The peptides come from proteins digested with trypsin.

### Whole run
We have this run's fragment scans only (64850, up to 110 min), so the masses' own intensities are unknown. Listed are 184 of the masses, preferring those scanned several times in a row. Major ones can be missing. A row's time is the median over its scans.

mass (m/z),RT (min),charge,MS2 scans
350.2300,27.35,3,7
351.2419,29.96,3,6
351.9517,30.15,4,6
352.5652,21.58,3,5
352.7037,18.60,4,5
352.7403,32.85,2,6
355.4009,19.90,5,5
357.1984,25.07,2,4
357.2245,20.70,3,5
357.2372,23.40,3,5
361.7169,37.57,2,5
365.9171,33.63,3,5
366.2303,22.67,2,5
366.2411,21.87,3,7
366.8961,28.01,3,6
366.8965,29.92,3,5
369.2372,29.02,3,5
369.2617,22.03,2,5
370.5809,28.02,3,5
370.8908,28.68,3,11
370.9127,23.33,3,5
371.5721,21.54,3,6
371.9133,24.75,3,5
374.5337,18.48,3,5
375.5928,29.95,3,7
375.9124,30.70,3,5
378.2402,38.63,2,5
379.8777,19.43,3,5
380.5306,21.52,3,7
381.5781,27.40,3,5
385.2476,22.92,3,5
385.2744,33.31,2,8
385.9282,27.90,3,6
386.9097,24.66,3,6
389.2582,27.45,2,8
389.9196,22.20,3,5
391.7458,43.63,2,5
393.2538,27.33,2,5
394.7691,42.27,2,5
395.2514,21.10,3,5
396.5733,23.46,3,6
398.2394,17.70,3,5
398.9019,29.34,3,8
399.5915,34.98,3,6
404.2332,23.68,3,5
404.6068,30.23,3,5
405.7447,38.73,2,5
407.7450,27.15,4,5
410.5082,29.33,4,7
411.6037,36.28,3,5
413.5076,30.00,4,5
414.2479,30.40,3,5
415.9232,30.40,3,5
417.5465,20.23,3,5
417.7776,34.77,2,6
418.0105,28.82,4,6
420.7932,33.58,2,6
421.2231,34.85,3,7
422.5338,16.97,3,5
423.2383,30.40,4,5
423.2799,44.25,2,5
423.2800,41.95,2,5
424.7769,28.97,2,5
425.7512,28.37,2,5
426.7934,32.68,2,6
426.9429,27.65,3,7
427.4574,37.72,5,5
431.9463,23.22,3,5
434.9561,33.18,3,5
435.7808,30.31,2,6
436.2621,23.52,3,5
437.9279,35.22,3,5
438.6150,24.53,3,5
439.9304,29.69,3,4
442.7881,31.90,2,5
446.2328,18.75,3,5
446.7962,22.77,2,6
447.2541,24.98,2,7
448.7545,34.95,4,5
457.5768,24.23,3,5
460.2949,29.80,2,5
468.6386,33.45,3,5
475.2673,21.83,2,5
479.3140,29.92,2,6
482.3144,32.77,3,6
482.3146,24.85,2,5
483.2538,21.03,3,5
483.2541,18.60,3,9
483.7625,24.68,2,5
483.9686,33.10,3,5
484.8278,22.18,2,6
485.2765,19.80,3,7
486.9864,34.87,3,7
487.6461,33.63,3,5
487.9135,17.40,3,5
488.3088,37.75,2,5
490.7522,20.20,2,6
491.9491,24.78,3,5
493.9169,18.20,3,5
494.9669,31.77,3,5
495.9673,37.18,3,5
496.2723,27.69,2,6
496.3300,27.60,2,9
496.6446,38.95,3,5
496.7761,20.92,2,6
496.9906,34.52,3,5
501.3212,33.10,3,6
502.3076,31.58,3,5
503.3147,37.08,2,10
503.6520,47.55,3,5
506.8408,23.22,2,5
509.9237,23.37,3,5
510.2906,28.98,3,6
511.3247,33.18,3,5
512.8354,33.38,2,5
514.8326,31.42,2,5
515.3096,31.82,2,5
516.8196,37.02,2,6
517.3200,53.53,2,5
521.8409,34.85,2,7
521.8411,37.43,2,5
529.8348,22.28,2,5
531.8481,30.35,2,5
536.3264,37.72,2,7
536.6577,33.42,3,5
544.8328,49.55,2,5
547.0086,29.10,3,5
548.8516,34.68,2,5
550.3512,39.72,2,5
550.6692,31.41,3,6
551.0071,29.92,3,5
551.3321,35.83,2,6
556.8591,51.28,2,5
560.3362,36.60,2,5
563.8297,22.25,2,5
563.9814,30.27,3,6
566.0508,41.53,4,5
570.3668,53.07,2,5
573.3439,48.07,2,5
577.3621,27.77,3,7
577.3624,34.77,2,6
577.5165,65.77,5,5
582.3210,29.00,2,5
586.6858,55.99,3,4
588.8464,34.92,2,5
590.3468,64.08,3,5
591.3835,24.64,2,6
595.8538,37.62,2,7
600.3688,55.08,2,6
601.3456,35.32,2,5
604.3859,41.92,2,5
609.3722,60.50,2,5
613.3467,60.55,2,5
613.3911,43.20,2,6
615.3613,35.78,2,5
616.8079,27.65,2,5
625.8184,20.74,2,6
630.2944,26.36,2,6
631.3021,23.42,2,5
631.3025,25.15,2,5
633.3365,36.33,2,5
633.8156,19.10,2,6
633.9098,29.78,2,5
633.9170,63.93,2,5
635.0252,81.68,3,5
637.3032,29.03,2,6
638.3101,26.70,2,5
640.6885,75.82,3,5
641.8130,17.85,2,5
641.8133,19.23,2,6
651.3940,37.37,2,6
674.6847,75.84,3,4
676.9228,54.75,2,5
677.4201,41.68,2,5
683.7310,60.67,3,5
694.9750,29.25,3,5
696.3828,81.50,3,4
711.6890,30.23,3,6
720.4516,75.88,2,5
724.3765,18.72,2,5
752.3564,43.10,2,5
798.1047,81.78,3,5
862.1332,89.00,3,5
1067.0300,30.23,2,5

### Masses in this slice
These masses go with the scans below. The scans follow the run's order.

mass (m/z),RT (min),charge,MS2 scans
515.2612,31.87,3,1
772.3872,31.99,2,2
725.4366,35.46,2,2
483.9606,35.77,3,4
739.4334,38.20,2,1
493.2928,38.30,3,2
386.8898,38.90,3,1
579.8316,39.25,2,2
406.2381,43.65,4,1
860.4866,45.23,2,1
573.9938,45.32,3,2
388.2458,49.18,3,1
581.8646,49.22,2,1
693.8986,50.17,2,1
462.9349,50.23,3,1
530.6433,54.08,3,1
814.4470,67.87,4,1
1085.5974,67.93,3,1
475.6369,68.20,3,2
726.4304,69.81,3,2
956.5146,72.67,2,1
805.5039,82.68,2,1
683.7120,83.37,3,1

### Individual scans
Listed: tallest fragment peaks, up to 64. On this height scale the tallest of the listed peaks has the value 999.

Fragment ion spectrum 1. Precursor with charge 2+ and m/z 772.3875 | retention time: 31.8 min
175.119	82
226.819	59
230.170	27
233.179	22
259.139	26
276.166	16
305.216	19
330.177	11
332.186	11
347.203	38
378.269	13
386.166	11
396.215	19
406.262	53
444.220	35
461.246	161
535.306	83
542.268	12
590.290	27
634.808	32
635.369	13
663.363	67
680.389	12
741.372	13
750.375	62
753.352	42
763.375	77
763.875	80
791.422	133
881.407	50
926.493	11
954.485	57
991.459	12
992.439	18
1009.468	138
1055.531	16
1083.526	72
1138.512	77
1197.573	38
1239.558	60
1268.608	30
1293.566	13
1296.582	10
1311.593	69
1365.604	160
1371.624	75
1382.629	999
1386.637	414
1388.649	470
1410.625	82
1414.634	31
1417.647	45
Peak identities:
  175.119 y1
  276.166 y2
  347.203 y3
  461.246 y4
  590.290 y5
  753.352 y6
  881.407 y7
  1009.468 y8
  1138.512 y9
  406.262 b1
  535.306 b2
  663.363 b3
  791.422 b4
  954.485 b5
  1083.526 b6
  1197.573 b7
  1268.608 b8
  259.139 y2-NH3
  330.177 y3-NH3
  444.220 y4-NH3
  991.459 y8-H2O
  992.439 y8-NH3
  378.269 a1
  635.369 a3
  926.493 a5
  1055.531 a6
  763.375 precursor-H2O^2+
  763.875 precursor-NH3^2+
  386.166 int(EQQ)
  305.216 whole tag
Likeliest peptide: (+304.21)-TEQQYENATR - 99%

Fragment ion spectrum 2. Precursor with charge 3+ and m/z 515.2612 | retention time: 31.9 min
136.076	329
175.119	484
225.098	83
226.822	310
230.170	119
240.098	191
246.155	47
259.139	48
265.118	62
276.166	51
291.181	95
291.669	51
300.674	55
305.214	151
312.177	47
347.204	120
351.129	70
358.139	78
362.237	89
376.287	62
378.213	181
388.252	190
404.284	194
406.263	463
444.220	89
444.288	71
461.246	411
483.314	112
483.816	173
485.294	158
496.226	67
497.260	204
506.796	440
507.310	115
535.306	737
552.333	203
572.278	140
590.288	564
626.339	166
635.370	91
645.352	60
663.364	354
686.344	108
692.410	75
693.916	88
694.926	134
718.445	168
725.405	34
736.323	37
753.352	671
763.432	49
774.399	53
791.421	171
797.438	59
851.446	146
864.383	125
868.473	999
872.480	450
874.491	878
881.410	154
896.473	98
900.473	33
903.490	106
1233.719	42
Same neutral mass as scan 1, at another charge and at about the same time. The peaks in common include scan 1's b4, y1, y2, y3, y4, y5, y6 and y7.
Peak identities:
  175.119 y1
  276.166 y2
  347.204 y3
  461.246 y4
  590.288 y5
  753.352 y6
  881.410 y7
  406.263 b1
  535.306 b2
  663.364 b3
  791.421 b4
  259.139 y2-NH3
  444.220 y4-NH3
  572.278 y5-H2O
  736.323 y6-NH3
  864.383 y7-NH3
  645.352 b3-H2O
  774.399 b4-NH3
  507.310 a2
  635.370 a3
  763.432 a4
  136.076 immonium Y
  305.214 whole tag
Likeliest peptide: (+304.21)-TEQQYENATR - 99%

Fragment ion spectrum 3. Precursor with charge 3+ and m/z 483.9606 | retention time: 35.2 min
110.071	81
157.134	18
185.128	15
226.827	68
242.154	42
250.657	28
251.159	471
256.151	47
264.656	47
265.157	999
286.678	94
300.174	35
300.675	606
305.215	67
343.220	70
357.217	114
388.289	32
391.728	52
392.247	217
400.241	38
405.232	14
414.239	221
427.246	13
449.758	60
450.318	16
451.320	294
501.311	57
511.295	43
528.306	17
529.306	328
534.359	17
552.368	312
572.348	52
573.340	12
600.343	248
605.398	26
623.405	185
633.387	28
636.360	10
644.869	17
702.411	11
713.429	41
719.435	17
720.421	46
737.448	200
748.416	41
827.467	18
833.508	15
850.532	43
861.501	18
Peak identities:
  451.320 y1
  552.368 y2
  623.405 y3
  737.448 y4
  850.532 y5
  392.247 b1
  529.306 b2
  265.157 b2^2+
  600.343 b3
  300.675 b3^2+
  713.429 b4
  357.217 b4^2+
  827.467 b5
  414.239 b5^2+
  449.758 b6^2+
  534.359 y2-H2O
  605.398 y3-H2O
  719.435 y4-H2O
  720.421 y4-NH3
  833.508 y5-NH3
  511.295 b2-H2O
  256.151 b2-H2O^2+
  405.232 b5-H2O^2+
  501.311 a2
  572.348 a3
  157.134 int(AL-CO)
  185.128 int(AL)
  110.071 immonium H
  305.215 whole tag
Likeliest peptide: (+304.21)-SHALNATK(+304.21) - 99%

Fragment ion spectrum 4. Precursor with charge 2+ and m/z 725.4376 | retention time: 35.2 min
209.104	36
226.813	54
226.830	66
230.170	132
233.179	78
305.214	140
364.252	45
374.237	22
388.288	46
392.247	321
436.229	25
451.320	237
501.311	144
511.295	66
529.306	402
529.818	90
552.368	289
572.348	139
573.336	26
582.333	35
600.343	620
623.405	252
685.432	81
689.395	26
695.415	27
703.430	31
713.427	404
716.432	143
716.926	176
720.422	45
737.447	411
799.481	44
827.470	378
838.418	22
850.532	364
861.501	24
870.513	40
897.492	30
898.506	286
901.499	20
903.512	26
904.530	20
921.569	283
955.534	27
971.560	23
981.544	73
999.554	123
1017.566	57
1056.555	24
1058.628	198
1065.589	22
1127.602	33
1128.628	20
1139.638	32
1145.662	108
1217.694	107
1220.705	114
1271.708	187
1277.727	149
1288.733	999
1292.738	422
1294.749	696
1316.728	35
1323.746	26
Same neutral mass as scan 3, at another charge and at about the same time. Recurring here: scan 3's b3, b4, b5, y1, y2, y3, y4 and y5.
Peak identities:
  451.320 y1
  552.368 y2
  623.405 y3
  737.447 y4
  850.532 y5
  921.569 y6
  1058.628 y7
  529.818 y7^2+
  392.247 b1
  529.306 b2
  600.343 b3
  713.427 b4
  827.470 b5
  898.506 b6
  999.554 b7
  720.422 y4-NH3
  511.295 b2-H2O
  582.333 b3-H2O
  695.415 b4-H2O
  981.544 b7-H2O
  364.252 a1
  501.311 a2
  572.348 a3
  685.432 a4
  870.513 a6
  971.560 a7
  716.432 precursor-H2O^2+
  716.926 precursor-NH3^2+
  209.104 int(HA)
  436.229 int(HALN)
  305.214 whole tag
Likeliest peptide: (+304.21)-SHALNATK(+304.21) - 99%

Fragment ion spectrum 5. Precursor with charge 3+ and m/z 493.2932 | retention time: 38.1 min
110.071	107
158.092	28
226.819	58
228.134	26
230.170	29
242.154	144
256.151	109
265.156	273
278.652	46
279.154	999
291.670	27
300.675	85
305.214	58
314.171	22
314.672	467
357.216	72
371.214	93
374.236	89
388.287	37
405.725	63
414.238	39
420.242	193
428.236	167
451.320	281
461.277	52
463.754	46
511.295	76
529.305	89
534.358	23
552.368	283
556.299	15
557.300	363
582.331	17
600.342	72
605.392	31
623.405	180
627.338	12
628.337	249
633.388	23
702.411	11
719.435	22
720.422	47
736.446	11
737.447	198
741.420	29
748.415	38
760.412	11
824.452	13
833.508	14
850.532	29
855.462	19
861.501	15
Relative to scan 4, the neutral mass is about 28.00 Da heavier. Shared peaks include scan 4's y1, y2, y3, y4 and y5. Shifted by that mass: scan 4's b1 to 420.242, b2 to 557.300, b3 to 628.337, b4 to 741.420, b5 to 855.462.
Peak identities:
  451.320 y1
  552.368 y2
  623.405 y3
  737.447 y4
  850.532 y5
  420.242 b1
  557.300 b2
  279.154 b2^2+
  628.337 b3
  314.672 b3^2+
  741.420 b4
  371.214 b4^2+
  855.462 b5
  428.236 b5^2+
  463.754 b6^2+
  534.358 y2-H2O
  605.392 y3-H2O
  719.435 y4-H2O
  720.422 y4-NH3
  833.508 y5-NH3
  529.305 a2
  600.342 a3
  228.134 int(LN)
  110.071 immonium H
  305.214 whole tag
Likeliest peptide: (+304.21)-S(+27.99)HALNATK(+304.21) - 85%

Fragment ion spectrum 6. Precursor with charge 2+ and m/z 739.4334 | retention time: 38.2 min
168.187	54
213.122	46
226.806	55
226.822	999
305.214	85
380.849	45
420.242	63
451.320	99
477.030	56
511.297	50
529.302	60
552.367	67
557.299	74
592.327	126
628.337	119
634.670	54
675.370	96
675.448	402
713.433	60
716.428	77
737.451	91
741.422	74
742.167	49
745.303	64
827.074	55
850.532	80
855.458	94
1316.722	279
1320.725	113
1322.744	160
Same neutral mass as scan 5, at another charge and at about the same time. Shared peaks include scan 5's b2, b3, b4, b5, y1, y2, y4 and y5.
Peak identities:
  451.320 y1
  552.367 y2
  737.451 y4
  850.532 y5
  420.242 b1
  557.299 b2
  628.337 b3
  741.422 b4
  855.458 b5
  529.302 a2
  305.214 whole tag
Likeliest peptide: (+304.21)-S(+27.99)HALNATK(+304.21) - 90%

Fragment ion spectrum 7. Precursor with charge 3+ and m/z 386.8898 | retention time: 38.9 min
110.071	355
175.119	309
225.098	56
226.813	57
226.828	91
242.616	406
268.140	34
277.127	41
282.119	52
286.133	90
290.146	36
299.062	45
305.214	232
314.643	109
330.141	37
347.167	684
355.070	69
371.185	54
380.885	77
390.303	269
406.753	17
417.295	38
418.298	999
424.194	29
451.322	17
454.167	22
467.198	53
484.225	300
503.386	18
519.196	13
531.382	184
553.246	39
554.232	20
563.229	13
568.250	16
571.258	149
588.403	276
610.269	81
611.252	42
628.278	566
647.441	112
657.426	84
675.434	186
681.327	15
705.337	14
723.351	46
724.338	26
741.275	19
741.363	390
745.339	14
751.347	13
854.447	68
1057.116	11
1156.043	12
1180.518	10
Peak identities:
  175.119 y1
  290.146 y2
  347.167 y3
  484.225 y4
  242.616 y4^2+
  571.258 y5
  286.133 y5^2+
  628.278 y6
  314.643 y6^2+
  741.363 y7
  371.185 y7^2+
  418.298 b1
  531.382 b2
  588.403 b3
  675.434 b4
  406.753 b5^2+
  330.141 y3-NH3
  467.198 y4-NH3
  553.246 y5-H2O
  554.232 y5-NH3
  277.127 y5-H2O^2+
  610.269 y6-H2O
  611.252 y6-NH3
  723.351 y7-H2O
  724.338 y7-NH3
  657.426 b4-H2O
  390.303 a1
  503.386 a2
  647.441 a4
  380.885 precursor-H2O^3+
  225.098 int(SH)
  282.119 int(GSH)
  110.071 immonium H
  305.214 whole tag
Likeliest peptide: (+304.21)-LLGSHGDR - 99%

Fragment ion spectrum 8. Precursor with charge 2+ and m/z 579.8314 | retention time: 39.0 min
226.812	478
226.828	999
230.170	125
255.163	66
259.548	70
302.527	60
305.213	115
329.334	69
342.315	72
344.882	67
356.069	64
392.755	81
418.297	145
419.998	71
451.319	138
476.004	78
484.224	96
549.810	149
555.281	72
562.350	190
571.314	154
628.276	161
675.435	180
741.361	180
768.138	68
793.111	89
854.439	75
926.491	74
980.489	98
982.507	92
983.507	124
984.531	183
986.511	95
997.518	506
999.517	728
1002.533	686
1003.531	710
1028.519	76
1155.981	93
The same neutral mass as scan 7, at another charge and at about the same time. Recurring here: that scan's b1, b4, y4, y6 and y7.
Peak identities:
  484.224 y4
  628.276 y6
  741.361 y7
  418.297 b1
  675.435 b4
  984.531 b7
  571.314 precursor-NH3^2+
  305.213 whole tag
Likeliest peptide: (+304.21)-LLGSHGDR - 90%

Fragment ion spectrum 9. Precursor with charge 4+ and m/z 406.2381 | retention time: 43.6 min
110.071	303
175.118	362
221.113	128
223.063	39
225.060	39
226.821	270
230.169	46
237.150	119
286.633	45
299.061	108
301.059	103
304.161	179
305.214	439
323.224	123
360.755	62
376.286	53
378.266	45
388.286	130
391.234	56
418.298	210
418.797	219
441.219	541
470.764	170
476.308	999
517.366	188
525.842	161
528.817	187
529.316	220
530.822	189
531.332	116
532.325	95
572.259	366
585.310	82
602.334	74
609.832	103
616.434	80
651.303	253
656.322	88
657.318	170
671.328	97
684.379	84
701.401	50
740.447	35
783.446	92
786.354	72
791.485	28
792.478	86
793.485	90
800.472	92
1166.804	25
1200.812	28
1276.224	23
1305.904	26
Peak identities:
  175.118 y1
  304.161 y2
  441.219 y3
  221.113 y3^2+
  572.259 y4
  286.633 y4^2+
  671.328 y5
  786.354 y6
  609.832 y7^2+
  418.797 b2^2+
  476.308 b3^2+
  525.842 b4^2+
  376.286 a1
  110.071 immonium H
  305.214 whole tag
Likeliest peptide: (+304.21)-VK(+304.21)DVMHER - 99%

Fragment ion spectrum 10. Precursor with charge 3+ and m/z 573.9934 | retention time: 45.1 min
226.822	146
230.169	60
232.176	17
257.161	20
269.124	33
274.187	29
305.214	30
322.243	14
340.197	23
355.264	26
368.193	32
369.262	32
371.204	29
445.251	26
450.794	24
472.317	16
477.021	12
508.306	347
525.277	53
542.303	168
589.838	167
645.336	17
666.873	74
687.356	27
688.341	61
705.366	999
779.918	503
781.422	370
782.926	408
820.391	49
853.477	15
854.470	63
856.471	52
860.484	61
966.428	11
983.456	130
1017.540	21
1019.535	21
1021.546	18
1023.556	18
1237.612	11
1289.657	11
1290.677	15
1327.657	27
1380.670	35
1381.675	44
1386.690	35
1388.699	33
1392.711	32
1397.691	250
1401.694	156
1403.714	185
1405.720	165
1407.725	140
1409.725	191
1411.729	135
Peak identities:
  274.187 y2
  445.251 y4
  542.303 y5
  705.366 y6
  820.391 y7
  983.456 y8
  369.262 b1^2+
  450.794 b2^2+
  508.306 b3^2+
  589.838 b4^2+
  666.873 b6^2+
  257.161 y2-NH3
  371.204 y3-NH3
  525.277 y5-NH3
  688.341 y6-NH3
  966.428 y8-NH3
  860.484 precursor^2+
  269.124 int(PGN)
  368.193 int(PGNV)
  305.214 whole tag
Likeliest peptide: (+304.21)-K(+304.21)YDYPGNVR - 99%

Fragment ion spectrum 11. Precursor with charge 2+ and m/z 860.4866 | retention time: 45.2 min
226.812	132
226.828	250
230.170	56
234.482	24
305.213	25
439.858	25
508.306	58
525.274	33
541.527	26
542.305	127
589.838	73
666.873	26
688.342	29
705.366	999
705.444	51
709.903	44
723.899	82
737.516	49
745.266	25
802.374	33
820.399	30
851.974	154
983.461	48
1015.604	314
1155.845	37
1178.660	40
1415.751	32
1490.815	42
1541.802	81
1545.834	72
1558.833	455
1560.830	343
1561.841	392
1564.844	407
Same neutral mass as scan 10, in a different charge state and at about the same time. Shared peaks include scan 10's b4^2+, b6^2+, y5, y6, y7 and y8.
Peak identities:
  542.305 y5
  705.366 y6
  820.399 y7
  983.461 y8
  737.516 b1
  1015.604 b3
  1178.660 b4
  589.838 b4^2+
  666.873 b6^2+
  723.899 b7^2+
  1545.834 b8
  525.274 y5-NH3
  688.342 y6-NH3
  802.374 y7-H2O
  851.974 precursor-NH3^2+
  305.213 whole tag
Likeliest peptide: (+304.21)-K(+304.21)YDYPGNVR - 99%

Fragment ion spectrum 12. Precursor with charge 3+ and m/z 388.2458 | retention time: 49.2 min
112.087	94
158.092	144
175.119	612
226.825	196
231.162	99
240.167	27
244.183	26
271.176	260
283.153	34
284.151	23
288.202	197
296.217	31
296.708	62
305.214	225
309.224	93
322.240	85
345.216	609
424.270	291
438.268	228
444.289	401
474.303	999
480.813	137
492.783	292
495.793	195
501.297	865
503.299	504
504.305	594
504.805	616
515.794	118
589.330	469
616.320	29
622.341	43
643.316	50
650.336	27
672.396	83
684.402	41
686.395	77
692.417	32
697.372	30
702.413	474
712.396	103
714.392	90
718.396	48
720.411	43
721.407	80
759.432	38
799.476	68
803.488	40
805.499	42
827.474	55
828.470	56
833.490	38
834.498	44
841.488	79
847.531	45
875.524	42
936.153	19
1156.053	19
Peak identities:
  175.119 y1
  288.202 y2
  474.303 y4
  589.330 y5
  702.413 y6
  231.162 b1^2+
  345.216 b3^2+
  875.524 b5
  438.268 b5^2+
  158.092 y1-NH3
  271.176 y2-NH3
  684.402 y6-H2O
  672.396 b3-NH3
  759.432 b4-NH3
  847.531 a5
  112.087 immonium R-NH3
  305.214 whole tag
Likeliest peptide: (+304.21)-RLDSVLR - 98%

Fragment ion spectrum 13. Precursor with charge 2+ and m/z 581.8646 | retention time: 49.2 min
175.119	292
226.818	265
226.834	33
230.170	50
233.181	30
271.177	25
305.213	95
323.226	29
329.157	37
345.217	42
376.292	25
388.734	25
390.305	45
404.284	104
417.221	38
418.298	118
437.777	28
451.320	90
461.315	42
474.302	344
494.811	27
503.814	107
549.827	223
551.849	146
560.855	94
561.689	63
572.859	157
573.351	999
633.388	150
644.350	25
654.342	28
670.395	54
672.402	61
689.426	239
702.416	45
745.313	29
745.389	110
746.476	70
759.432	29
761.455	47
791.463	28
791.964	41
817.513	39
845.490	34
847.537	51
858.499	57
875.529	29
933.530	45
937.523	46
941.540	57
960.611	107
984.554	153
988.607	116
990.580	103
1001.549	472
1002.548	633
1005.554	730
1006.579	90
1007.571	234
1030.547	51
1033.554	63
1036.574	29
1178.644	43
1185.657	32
Same neutral mass as scan 12, at another charge and at about the same time. Recurring here: that scan's b5, y1, y4 and y6.
Peak identities:
  175.119 y1
  474.302 y4
  702.416 y6
  461.315 b1
  689.426 b3
  388.734 b4^2+
  875.529 b5
  988.607 b6
  494.811 b6^2+
  271.177 y2-NH3
  672.402 b3-NH3
  759.432 b4-NH3
  858.499 b5-NH3
  847.537 a5
  960.611 a6
  572.859 precursor-H2O^2+
  573.351 precursor-NH3^2+
  305.213 whole tag
Likeliest peptide: (+304.21)-RLDSVLR - 85%
Likely also present: (+304.21)-ITNLANGR/2 at m/z 581.85, with y4 417.221, b3 633.388, y6 644.350, b4 746.476, b5 817.513

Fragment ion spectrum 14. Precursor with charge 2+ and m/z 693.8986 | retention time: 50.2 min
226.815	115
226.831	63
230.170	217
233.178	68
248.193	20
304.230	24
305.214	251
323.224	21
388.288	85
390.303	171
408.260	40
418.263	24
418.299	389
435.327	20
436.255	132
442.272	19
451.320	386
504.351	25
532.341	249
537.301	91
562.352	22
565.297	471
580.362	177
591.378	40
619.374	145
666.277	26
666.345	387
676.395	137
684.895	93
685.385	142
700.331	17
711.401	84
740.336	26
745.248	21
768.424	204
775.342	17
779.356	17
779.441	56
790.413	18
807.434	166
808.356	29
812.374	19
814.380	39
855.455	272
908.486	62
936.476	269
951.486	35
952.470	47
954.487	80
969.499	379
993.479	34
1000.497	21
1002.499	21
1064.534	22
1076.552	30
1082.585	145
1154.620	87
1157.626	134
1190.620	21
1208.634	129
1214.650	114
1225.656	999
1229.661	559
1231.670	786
Peak identities:
  451.320 y1
  580.362 y2
  711.401 y3
  768.424 y4
  855.455 y5
  969.499 y6
  418.299 b1
  532.341 b2
  619.374 b3
  676.395 b4
  807.434 b5
  936.476 b6
  562.352 y2-H2O
  951.486 y6-H2O
  952.470 y6-NH3
  790.413 b5-NH3
  390.303 a1
  504.351 a2
  591.378 a3
  779.441 a5
  908.486 a6
  684.895 precursor-H2O^2+
  685.385 precursor-NH3^2+
  305.214 whole tag
Likeliest peptide: (+304.21)-LNSGMEK(+304.21) - 99%

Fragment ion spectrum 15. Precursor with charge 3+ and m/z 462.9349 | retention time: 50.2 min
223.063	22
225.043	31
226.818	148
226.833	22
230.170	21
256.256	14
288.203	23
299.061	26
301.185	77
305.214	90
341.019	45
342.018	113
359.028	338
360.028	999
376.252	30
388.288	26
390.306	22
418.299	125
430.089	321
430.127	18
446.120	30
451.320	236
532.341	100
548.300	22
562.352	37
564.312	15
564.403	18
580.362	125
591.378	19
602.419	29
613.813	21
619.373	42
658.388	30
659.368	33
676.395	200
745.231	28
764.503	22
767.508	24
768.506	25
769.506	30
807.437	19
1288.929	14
The same neutral mass as scan 14, in a different charge state and at about the same time. Shared peaks include that scan's b1, b2, b3, b4, b5, y1 and y2.
Peak identities:
  451.320 y1
  580.362 y2
  418.299 b1
  532.341 b2
  619.373 b3
  676.395 b4
  807.437 b5
  562.352 y2-H2O
  658.388 b4-H2O
  659.368 b4-NH3
  390.306 a1
  591.378 a3
  305.214 whole tag
Likeliest peptide: (+304.21)-LNSGMEK(+304.21) - 99%

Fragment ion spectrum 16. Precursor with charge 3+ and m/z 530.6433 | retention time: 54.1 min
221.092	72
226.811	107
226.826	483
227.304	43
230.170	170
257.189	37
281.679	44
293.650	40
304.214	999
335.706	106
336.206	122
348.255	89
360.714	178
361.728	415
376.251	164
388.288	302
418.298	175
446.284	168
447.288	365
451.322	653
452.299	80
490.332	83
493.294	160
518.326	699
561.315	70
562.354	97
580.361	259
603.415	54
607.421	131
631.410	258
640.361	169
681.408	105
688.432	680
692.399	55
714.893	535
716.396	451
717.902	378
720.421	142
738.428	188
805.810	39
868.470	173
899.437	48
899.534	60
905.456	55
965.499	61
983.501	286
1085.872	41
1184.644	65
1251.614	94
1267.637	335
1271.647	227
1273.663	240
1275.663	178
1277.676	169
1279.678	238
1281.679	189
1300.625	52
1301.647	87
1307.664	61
Peak identities:
  451.322 y1
  580.361 y2
  681.408 y3
  738.428 y4
  376.251 b1
  447.288 b2
  518.326 b3
  631.410 b4
  688.432 b5
  562.354 y2-H2O
  281.679 y2-H2O^2+
  720.421 y4-H2O
  360.714 y4-H2O^2+
  348.255 a1
  490.332 a3
  603.415 a4
Likeliest peptide: (+304.21)-AAALGYGTEK(+304.21) via the M+1 peak - 90%

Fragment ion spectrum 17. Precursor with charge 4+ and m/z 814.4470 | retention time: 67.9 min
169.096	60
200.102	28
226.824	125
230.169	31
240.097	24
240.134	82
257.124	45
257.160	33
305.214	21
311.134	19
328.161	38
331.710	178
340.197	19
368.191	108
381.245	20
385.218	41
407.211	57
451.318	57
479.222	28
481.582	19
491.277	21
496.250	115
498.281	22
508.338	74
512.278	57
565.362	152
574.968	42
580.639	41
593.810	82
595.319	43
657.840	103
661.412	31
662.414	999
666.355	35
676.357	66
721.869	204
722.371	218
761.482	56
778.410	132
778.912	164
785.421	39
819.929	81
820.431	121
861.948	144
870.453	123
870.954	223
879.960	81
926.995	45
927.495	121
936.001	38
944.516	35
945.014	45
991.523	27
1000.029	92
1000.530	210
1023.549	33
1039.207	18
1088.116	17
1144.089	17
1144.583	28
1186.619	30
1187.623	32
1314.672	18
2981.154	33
Peak identities:
  451.318 y1
  508.338 y2
  565.362 y3
  662.414 y4
  331.710 y4^2+
  761.482 y5
  381.245 y5^2+
  491.277 b2
  676.357 b4
  407.211 b5^2+
  1023.549 b7
  512.278 b7^2+
  1186.619 b8
  593.810 b8^2+
  1314.672 b9
  657.840 b9^2+
  721.869 b10^2+
  778.410 b11^2+
  936.001 b14^2+
  1000.029 b15^2+
  819.929 b12-H2O^2+
  870.453 b13-H2O^2+
  926.995 b14-H2O^2+
  927.495 b14-NH3^2+
  991.523 b15-NH3^2+
  169.096 int(PA)
  200.102 int(AQ)
  240.134 int(PAA)
  257.124 int(QQ)
  328.161 int(AQQ)
  368.191 int(QPAA)
  496.250 int(PAAQQ)
  595.319 int(PAAQQV)
  305.214 whole tag
  722.371 b10^2+ 13C
  778.912 b11^2+ 13C
  820.431 b12-H2O^2+ 13C
  870.954 b13-H2O^2+ 13C
  1000.530 b15^2+ 13C
  1187.623 b8 13C
Likeliest peptide: (+304.21)-GEGQHPLYQQLTTLQPAAQQVPGGK(+304.21) - 99%

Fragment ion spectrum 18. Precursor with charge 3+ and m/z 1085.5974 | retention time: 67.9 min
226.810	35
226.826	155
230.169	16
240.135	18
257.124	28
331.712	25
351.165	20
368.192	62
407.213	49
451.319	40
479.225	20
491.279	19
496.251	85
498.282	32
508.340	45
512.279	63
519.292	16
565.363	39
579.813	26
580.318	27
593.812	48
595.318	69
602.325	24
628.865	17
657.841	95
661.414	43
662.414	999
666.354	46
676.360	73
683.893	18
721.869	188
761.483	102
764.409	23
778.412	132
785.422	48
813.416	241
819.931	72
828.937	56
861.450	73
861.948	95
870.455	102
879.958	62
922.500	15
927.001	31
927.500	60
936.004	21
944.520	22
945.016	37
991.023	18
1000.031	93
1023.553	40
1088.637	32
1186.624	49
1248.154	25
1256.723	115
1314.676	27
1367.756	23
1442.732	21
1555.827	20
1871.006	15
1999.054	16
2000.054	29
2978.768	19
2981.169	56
Same neutral mass as scan 17, in a different charge state and at about the same time. Shared peaks include that scan's b14^2+, b15^2+, y1, y2, y3, y4, y4^2+ and y5.
Peak identities:
  451.319 y1
  508.340 y2
  565.363 y3
  662.414 y4
  331.712 y4^2+
  761.483 y5
  1088.637 y8
  1256.723 y10
  628.865 y10^2+
  491.279 b2
  676.360 b4
  813.416 b5
  407.213 b5^2+
  1023.553 b7
  512.279 b7^2+
  1186.624 b8
  593.812 b8^2+
  1314.676 b9
  657.841 b9^2+
  1442.732 b10
  721.869 b10^2+
  1555.827 b11
  778.412 b11^2+
  828.937 b12^2+
  1871.006 b14
  936.004 b14^2+
  1999.054 b15
  1000.031 b15^2+
  1367.756 y11-NH3
  819.931 b12-H2O^2+
  870.455 b13-H2O^2+
  927.001 b14-H2O^2+
  991.023 b15-H2O^2+
  785.422 a5
  240.135 int(PAA)
  257.124 int(QQ)
  368.192 int(QPAA)
  496.251 int(PAAQQ)
  595.318 int(PAAQQV)
  927.500 b14-H2O^2+ 13C
  2000.054 b15 13C
Likeliest peptide: (+304.21)-GEGQHPLYQQLTTLQPAAQQVPGGK(+304.21) - 99%

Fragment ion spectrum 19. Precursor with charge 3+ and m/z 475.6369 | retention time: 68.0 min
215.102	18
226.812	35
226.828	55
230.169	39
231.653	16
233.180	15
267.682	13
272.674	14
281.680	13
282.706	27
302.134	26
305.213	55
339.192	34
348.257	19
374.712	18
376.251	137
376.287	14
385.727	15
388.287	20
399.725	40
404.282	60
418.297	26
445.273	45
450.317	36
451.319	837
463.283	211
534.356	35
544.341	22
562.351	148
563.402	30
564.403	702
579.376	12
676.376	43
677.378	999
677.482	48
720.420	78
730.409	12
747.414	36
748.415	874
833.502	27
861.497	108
Peak identities:
  451.319 y1
  564.403 y2
  282.706 y2^2+
  677.482 y3
  376.251 b1
  463.283 b2
  562.351 b3
  677.378 b4
  748.415 b5
  861.497 b6
  445.273 b2-H2O
  544.341 b3-H2O
  730.409 b5-H2O
  348.257 a1
  534.356 a3
  720.420 a5
  833.502 a6
  215.102 int(VD)
  302.134 int(SVD)
  305.213 whole tag
Likeliest peptide: (+304.21)-ASVDAILK(+304.21) - 99%

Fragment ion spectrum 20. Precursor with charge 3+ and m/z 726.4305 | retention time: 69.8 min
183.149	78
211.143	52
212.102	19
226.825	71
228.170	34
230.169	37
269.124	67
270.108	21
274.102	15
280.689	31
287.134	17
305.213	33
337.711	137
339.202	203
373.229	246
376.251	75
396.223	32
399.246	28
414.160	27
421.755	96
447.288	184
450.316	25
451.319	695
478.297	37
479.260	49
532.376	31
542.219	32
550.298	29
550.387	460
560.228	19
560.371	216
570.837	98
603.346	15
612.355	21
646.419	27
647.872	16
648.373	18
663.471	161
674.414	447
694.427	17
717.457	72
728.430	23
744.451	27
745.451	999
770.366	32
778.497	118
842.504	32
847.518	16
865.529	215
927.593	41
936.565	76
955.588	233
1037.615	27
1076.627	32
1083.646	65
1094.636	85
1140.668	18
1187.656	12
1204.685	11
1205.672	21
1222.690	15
Peak identities:
  451.319 y1
  550.387 y2
  663.471 y3
  778.497 y4
  865.529 y5
  936.565 y6
  1037.615 y7
  1094.636 y8
  1222.690 y9
  376.251 b1
  447.288 b2
  560.371 b3
  674.414 b4
  745.451 b5
  842.504 b6
  955.588 b7
  1083.646 b8
  1140.668 b9
  847.518 y5-H2O
  1076.627 y8-H2O
  1204.685 y9-H2O
  1205.672 y9-NH3
  728.430 b5-NH3
  532.376 a3
  646.419 a4
  717.457 a5
  927.593 a7
  183.149 int(PI-CO)
  211.143 int(PI)
  269.124 int(QGT-H2O)
  274.102 int(ASD)
  287.134 int(QGT)
  339.202 int(PIQ)
  396.223 int(INAP)
  305.213 whole tag
Likeliest peptide: (+304.21)-AAINAPIQGTASDLVK(+304.21) - 99%

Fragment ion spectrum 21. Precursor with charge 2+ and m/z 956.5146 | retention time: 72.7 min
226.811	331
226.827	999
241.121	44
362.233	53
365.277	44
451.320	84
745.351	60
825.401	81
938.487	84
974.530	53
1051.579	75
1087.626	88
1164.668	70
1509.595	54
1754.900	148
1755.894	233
Peak identities:
  974.530 y8
  1087.626 y9
  362.233 b1
  825.401 b6
  938.487 b7
  1051.579 b8
  1164.668 b9
Likeliest peptide: (+304.21)-GYGAGDLILYAPQNR - 90%

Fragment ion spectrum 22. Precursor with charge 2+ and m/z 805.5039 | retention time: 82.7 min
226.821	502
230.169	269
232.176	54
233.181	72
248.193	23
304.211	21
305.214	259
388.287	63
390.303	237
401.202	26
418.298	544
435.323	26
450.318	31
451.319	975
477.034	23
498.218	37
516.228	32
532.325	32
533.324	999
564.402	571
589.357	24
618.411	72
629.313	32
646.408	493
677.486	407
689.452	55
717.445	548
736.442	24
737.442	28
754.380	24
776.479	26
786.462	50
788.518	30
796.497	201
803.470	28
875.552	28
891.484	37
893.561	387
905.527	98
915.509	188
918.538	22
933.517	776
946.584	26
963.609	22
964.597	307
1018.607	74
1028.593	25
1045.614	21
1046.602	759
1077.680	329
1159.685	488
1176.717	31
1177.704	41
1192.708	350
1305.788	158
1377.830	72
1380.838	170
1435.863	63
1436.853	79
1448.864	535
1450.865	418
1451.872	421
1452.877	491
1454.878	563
Peak identities:
  451.319 y1
  564.402 y2
  677.486 y3
  893.561 y5
  964.597 y6
  1077.680 y7
  1192.708 y8
  418.298 b1
  533.324 b2
  646.408 b3
  717.445 b4
  933.517 b6
  1046.602 b7
  1159.685 b8
  788.518 y4-H2O
  875.552 y5-H2O
  946.584 y6-H2O
  786.462 b5-H2O
  915.509 b6-H2O
  1028.593 b7-H2O
  390.303 a1
  618.411 a3
  689.452 a4
  905.527 a6
  1018.607 a7
  796.497 precursor-H2O^2+
  401.202 int(LASE)
  305.214 whole tag
Likeliest peptide: (+304.21)-IDLASEIIK(+304.21) - 99%

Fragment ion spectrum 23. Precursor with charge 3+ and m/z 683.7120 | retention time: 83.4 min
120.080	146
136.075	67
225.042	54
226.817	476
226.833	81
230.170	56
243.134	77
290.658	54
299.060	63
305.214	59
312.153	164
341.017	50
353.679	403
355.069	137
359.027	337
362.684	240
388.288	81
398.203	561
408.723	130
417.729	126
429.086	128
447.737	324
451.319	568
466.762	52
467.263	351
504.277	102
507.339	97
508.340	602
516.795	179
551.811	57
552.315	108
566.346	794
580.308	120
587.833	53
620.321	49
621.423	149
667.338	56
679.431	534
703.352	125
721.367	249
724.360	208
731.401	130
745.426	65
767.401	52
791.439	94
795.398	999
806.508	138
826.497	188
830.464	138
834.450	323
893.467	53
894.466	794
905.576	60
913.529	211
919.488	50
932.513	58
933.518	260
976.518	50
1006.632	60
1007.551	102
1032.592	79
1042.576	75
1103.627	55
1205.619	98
Peak identities:
  451.319 y1
  566.346 y2
  679.431 y3
  826.497 y4
  913.529 y5
  1042.576 y6
  580.308 b3
  667.338 b4
  724.360 b5
  795.398 b6
  894.466 b7
  1007.551 b8
  731.401 b6-CH4SO
  830.464 b7-CH4SO
  1205.619 b10-H2O
  552.315 a3
  767.401 a6
  243.134 int(IE)
  120.080 immonium F
  305.214 whole tag
Likeliest peptide: (+304.21)-GM(+15.99)ASGAVIESFLDK(+304.21) - 99%
Likely also present: (+304.21)-EGETLVVAAATGPVGATVGQIGK(+304.21)/4 at m/z 684.15, with y2 508.340, b3 620.321, y3 621.423, b4 721.367, y5 806.508, b5 834.450, y6 905.576, b6 933.518, b7 1032.592, b8 1103.627

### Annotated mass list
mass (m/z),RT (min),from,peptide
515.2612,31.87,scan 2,(+304.21)-TEQQYENATR
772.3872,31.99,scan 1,(+304.21)-TEQQYENATR
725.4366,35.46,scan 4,(+304.21)-SHALNATK(+304.21)
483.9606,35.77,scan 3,(+304.21)-SHALNATK(+304.21)
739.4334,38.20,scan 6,(+304.21)-S(+27.99)HALNATK(+304.21)
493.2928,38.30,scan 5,(+304.21)-S(+27.99)HALNATK(+304.21)
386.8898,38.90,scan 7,(+304.21)-LLGSHGDR
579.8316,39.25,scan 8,(+304.21)-LLGSHGDR
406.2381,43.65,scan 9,(+304.21)-VK(+304.21)DVMHER
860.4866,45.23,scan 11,(+304.21)-K(+304.21)YDYPGNVR
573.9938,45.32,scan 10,(+304.21)-K(+304.21)YDYPGNVR
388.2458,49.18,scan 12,(+304.21)-RLDSVLR
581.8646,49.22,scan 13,(+304.21)-RLDSVLR
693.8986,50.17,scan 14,(+304.21)-LNSGMEK(+304.21)
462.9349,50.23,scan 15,(+304.21)-LNSGMEK(+304.21)
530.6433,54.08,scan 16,(+304.21)-AAALGYGTEK(+304.21) via the M+1 peak
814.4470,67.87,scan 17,(+304.21)-GEGQHPLYQQLTTLQPAAQQVPGGK(+304.21)
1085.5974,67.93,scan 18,(+304.21)-GEGQHPLYQQLTTLQPAAQQVPGGK(+304.21)
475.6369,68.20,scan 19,(+304.21)-ASVDAILK(+304.21)
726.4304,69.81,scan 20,(+304.21)-AAINAPIQGTASDLVK(+304.21)
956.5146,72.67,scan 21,(+304.21)-GYGAGDLILYAPQNR
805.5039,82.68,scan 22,(+304.21)-IDLASEIIK(+304.21)
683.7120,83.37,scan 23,(+304.21)-GM(+15.99)ASGAVIESFLDK(+304.21)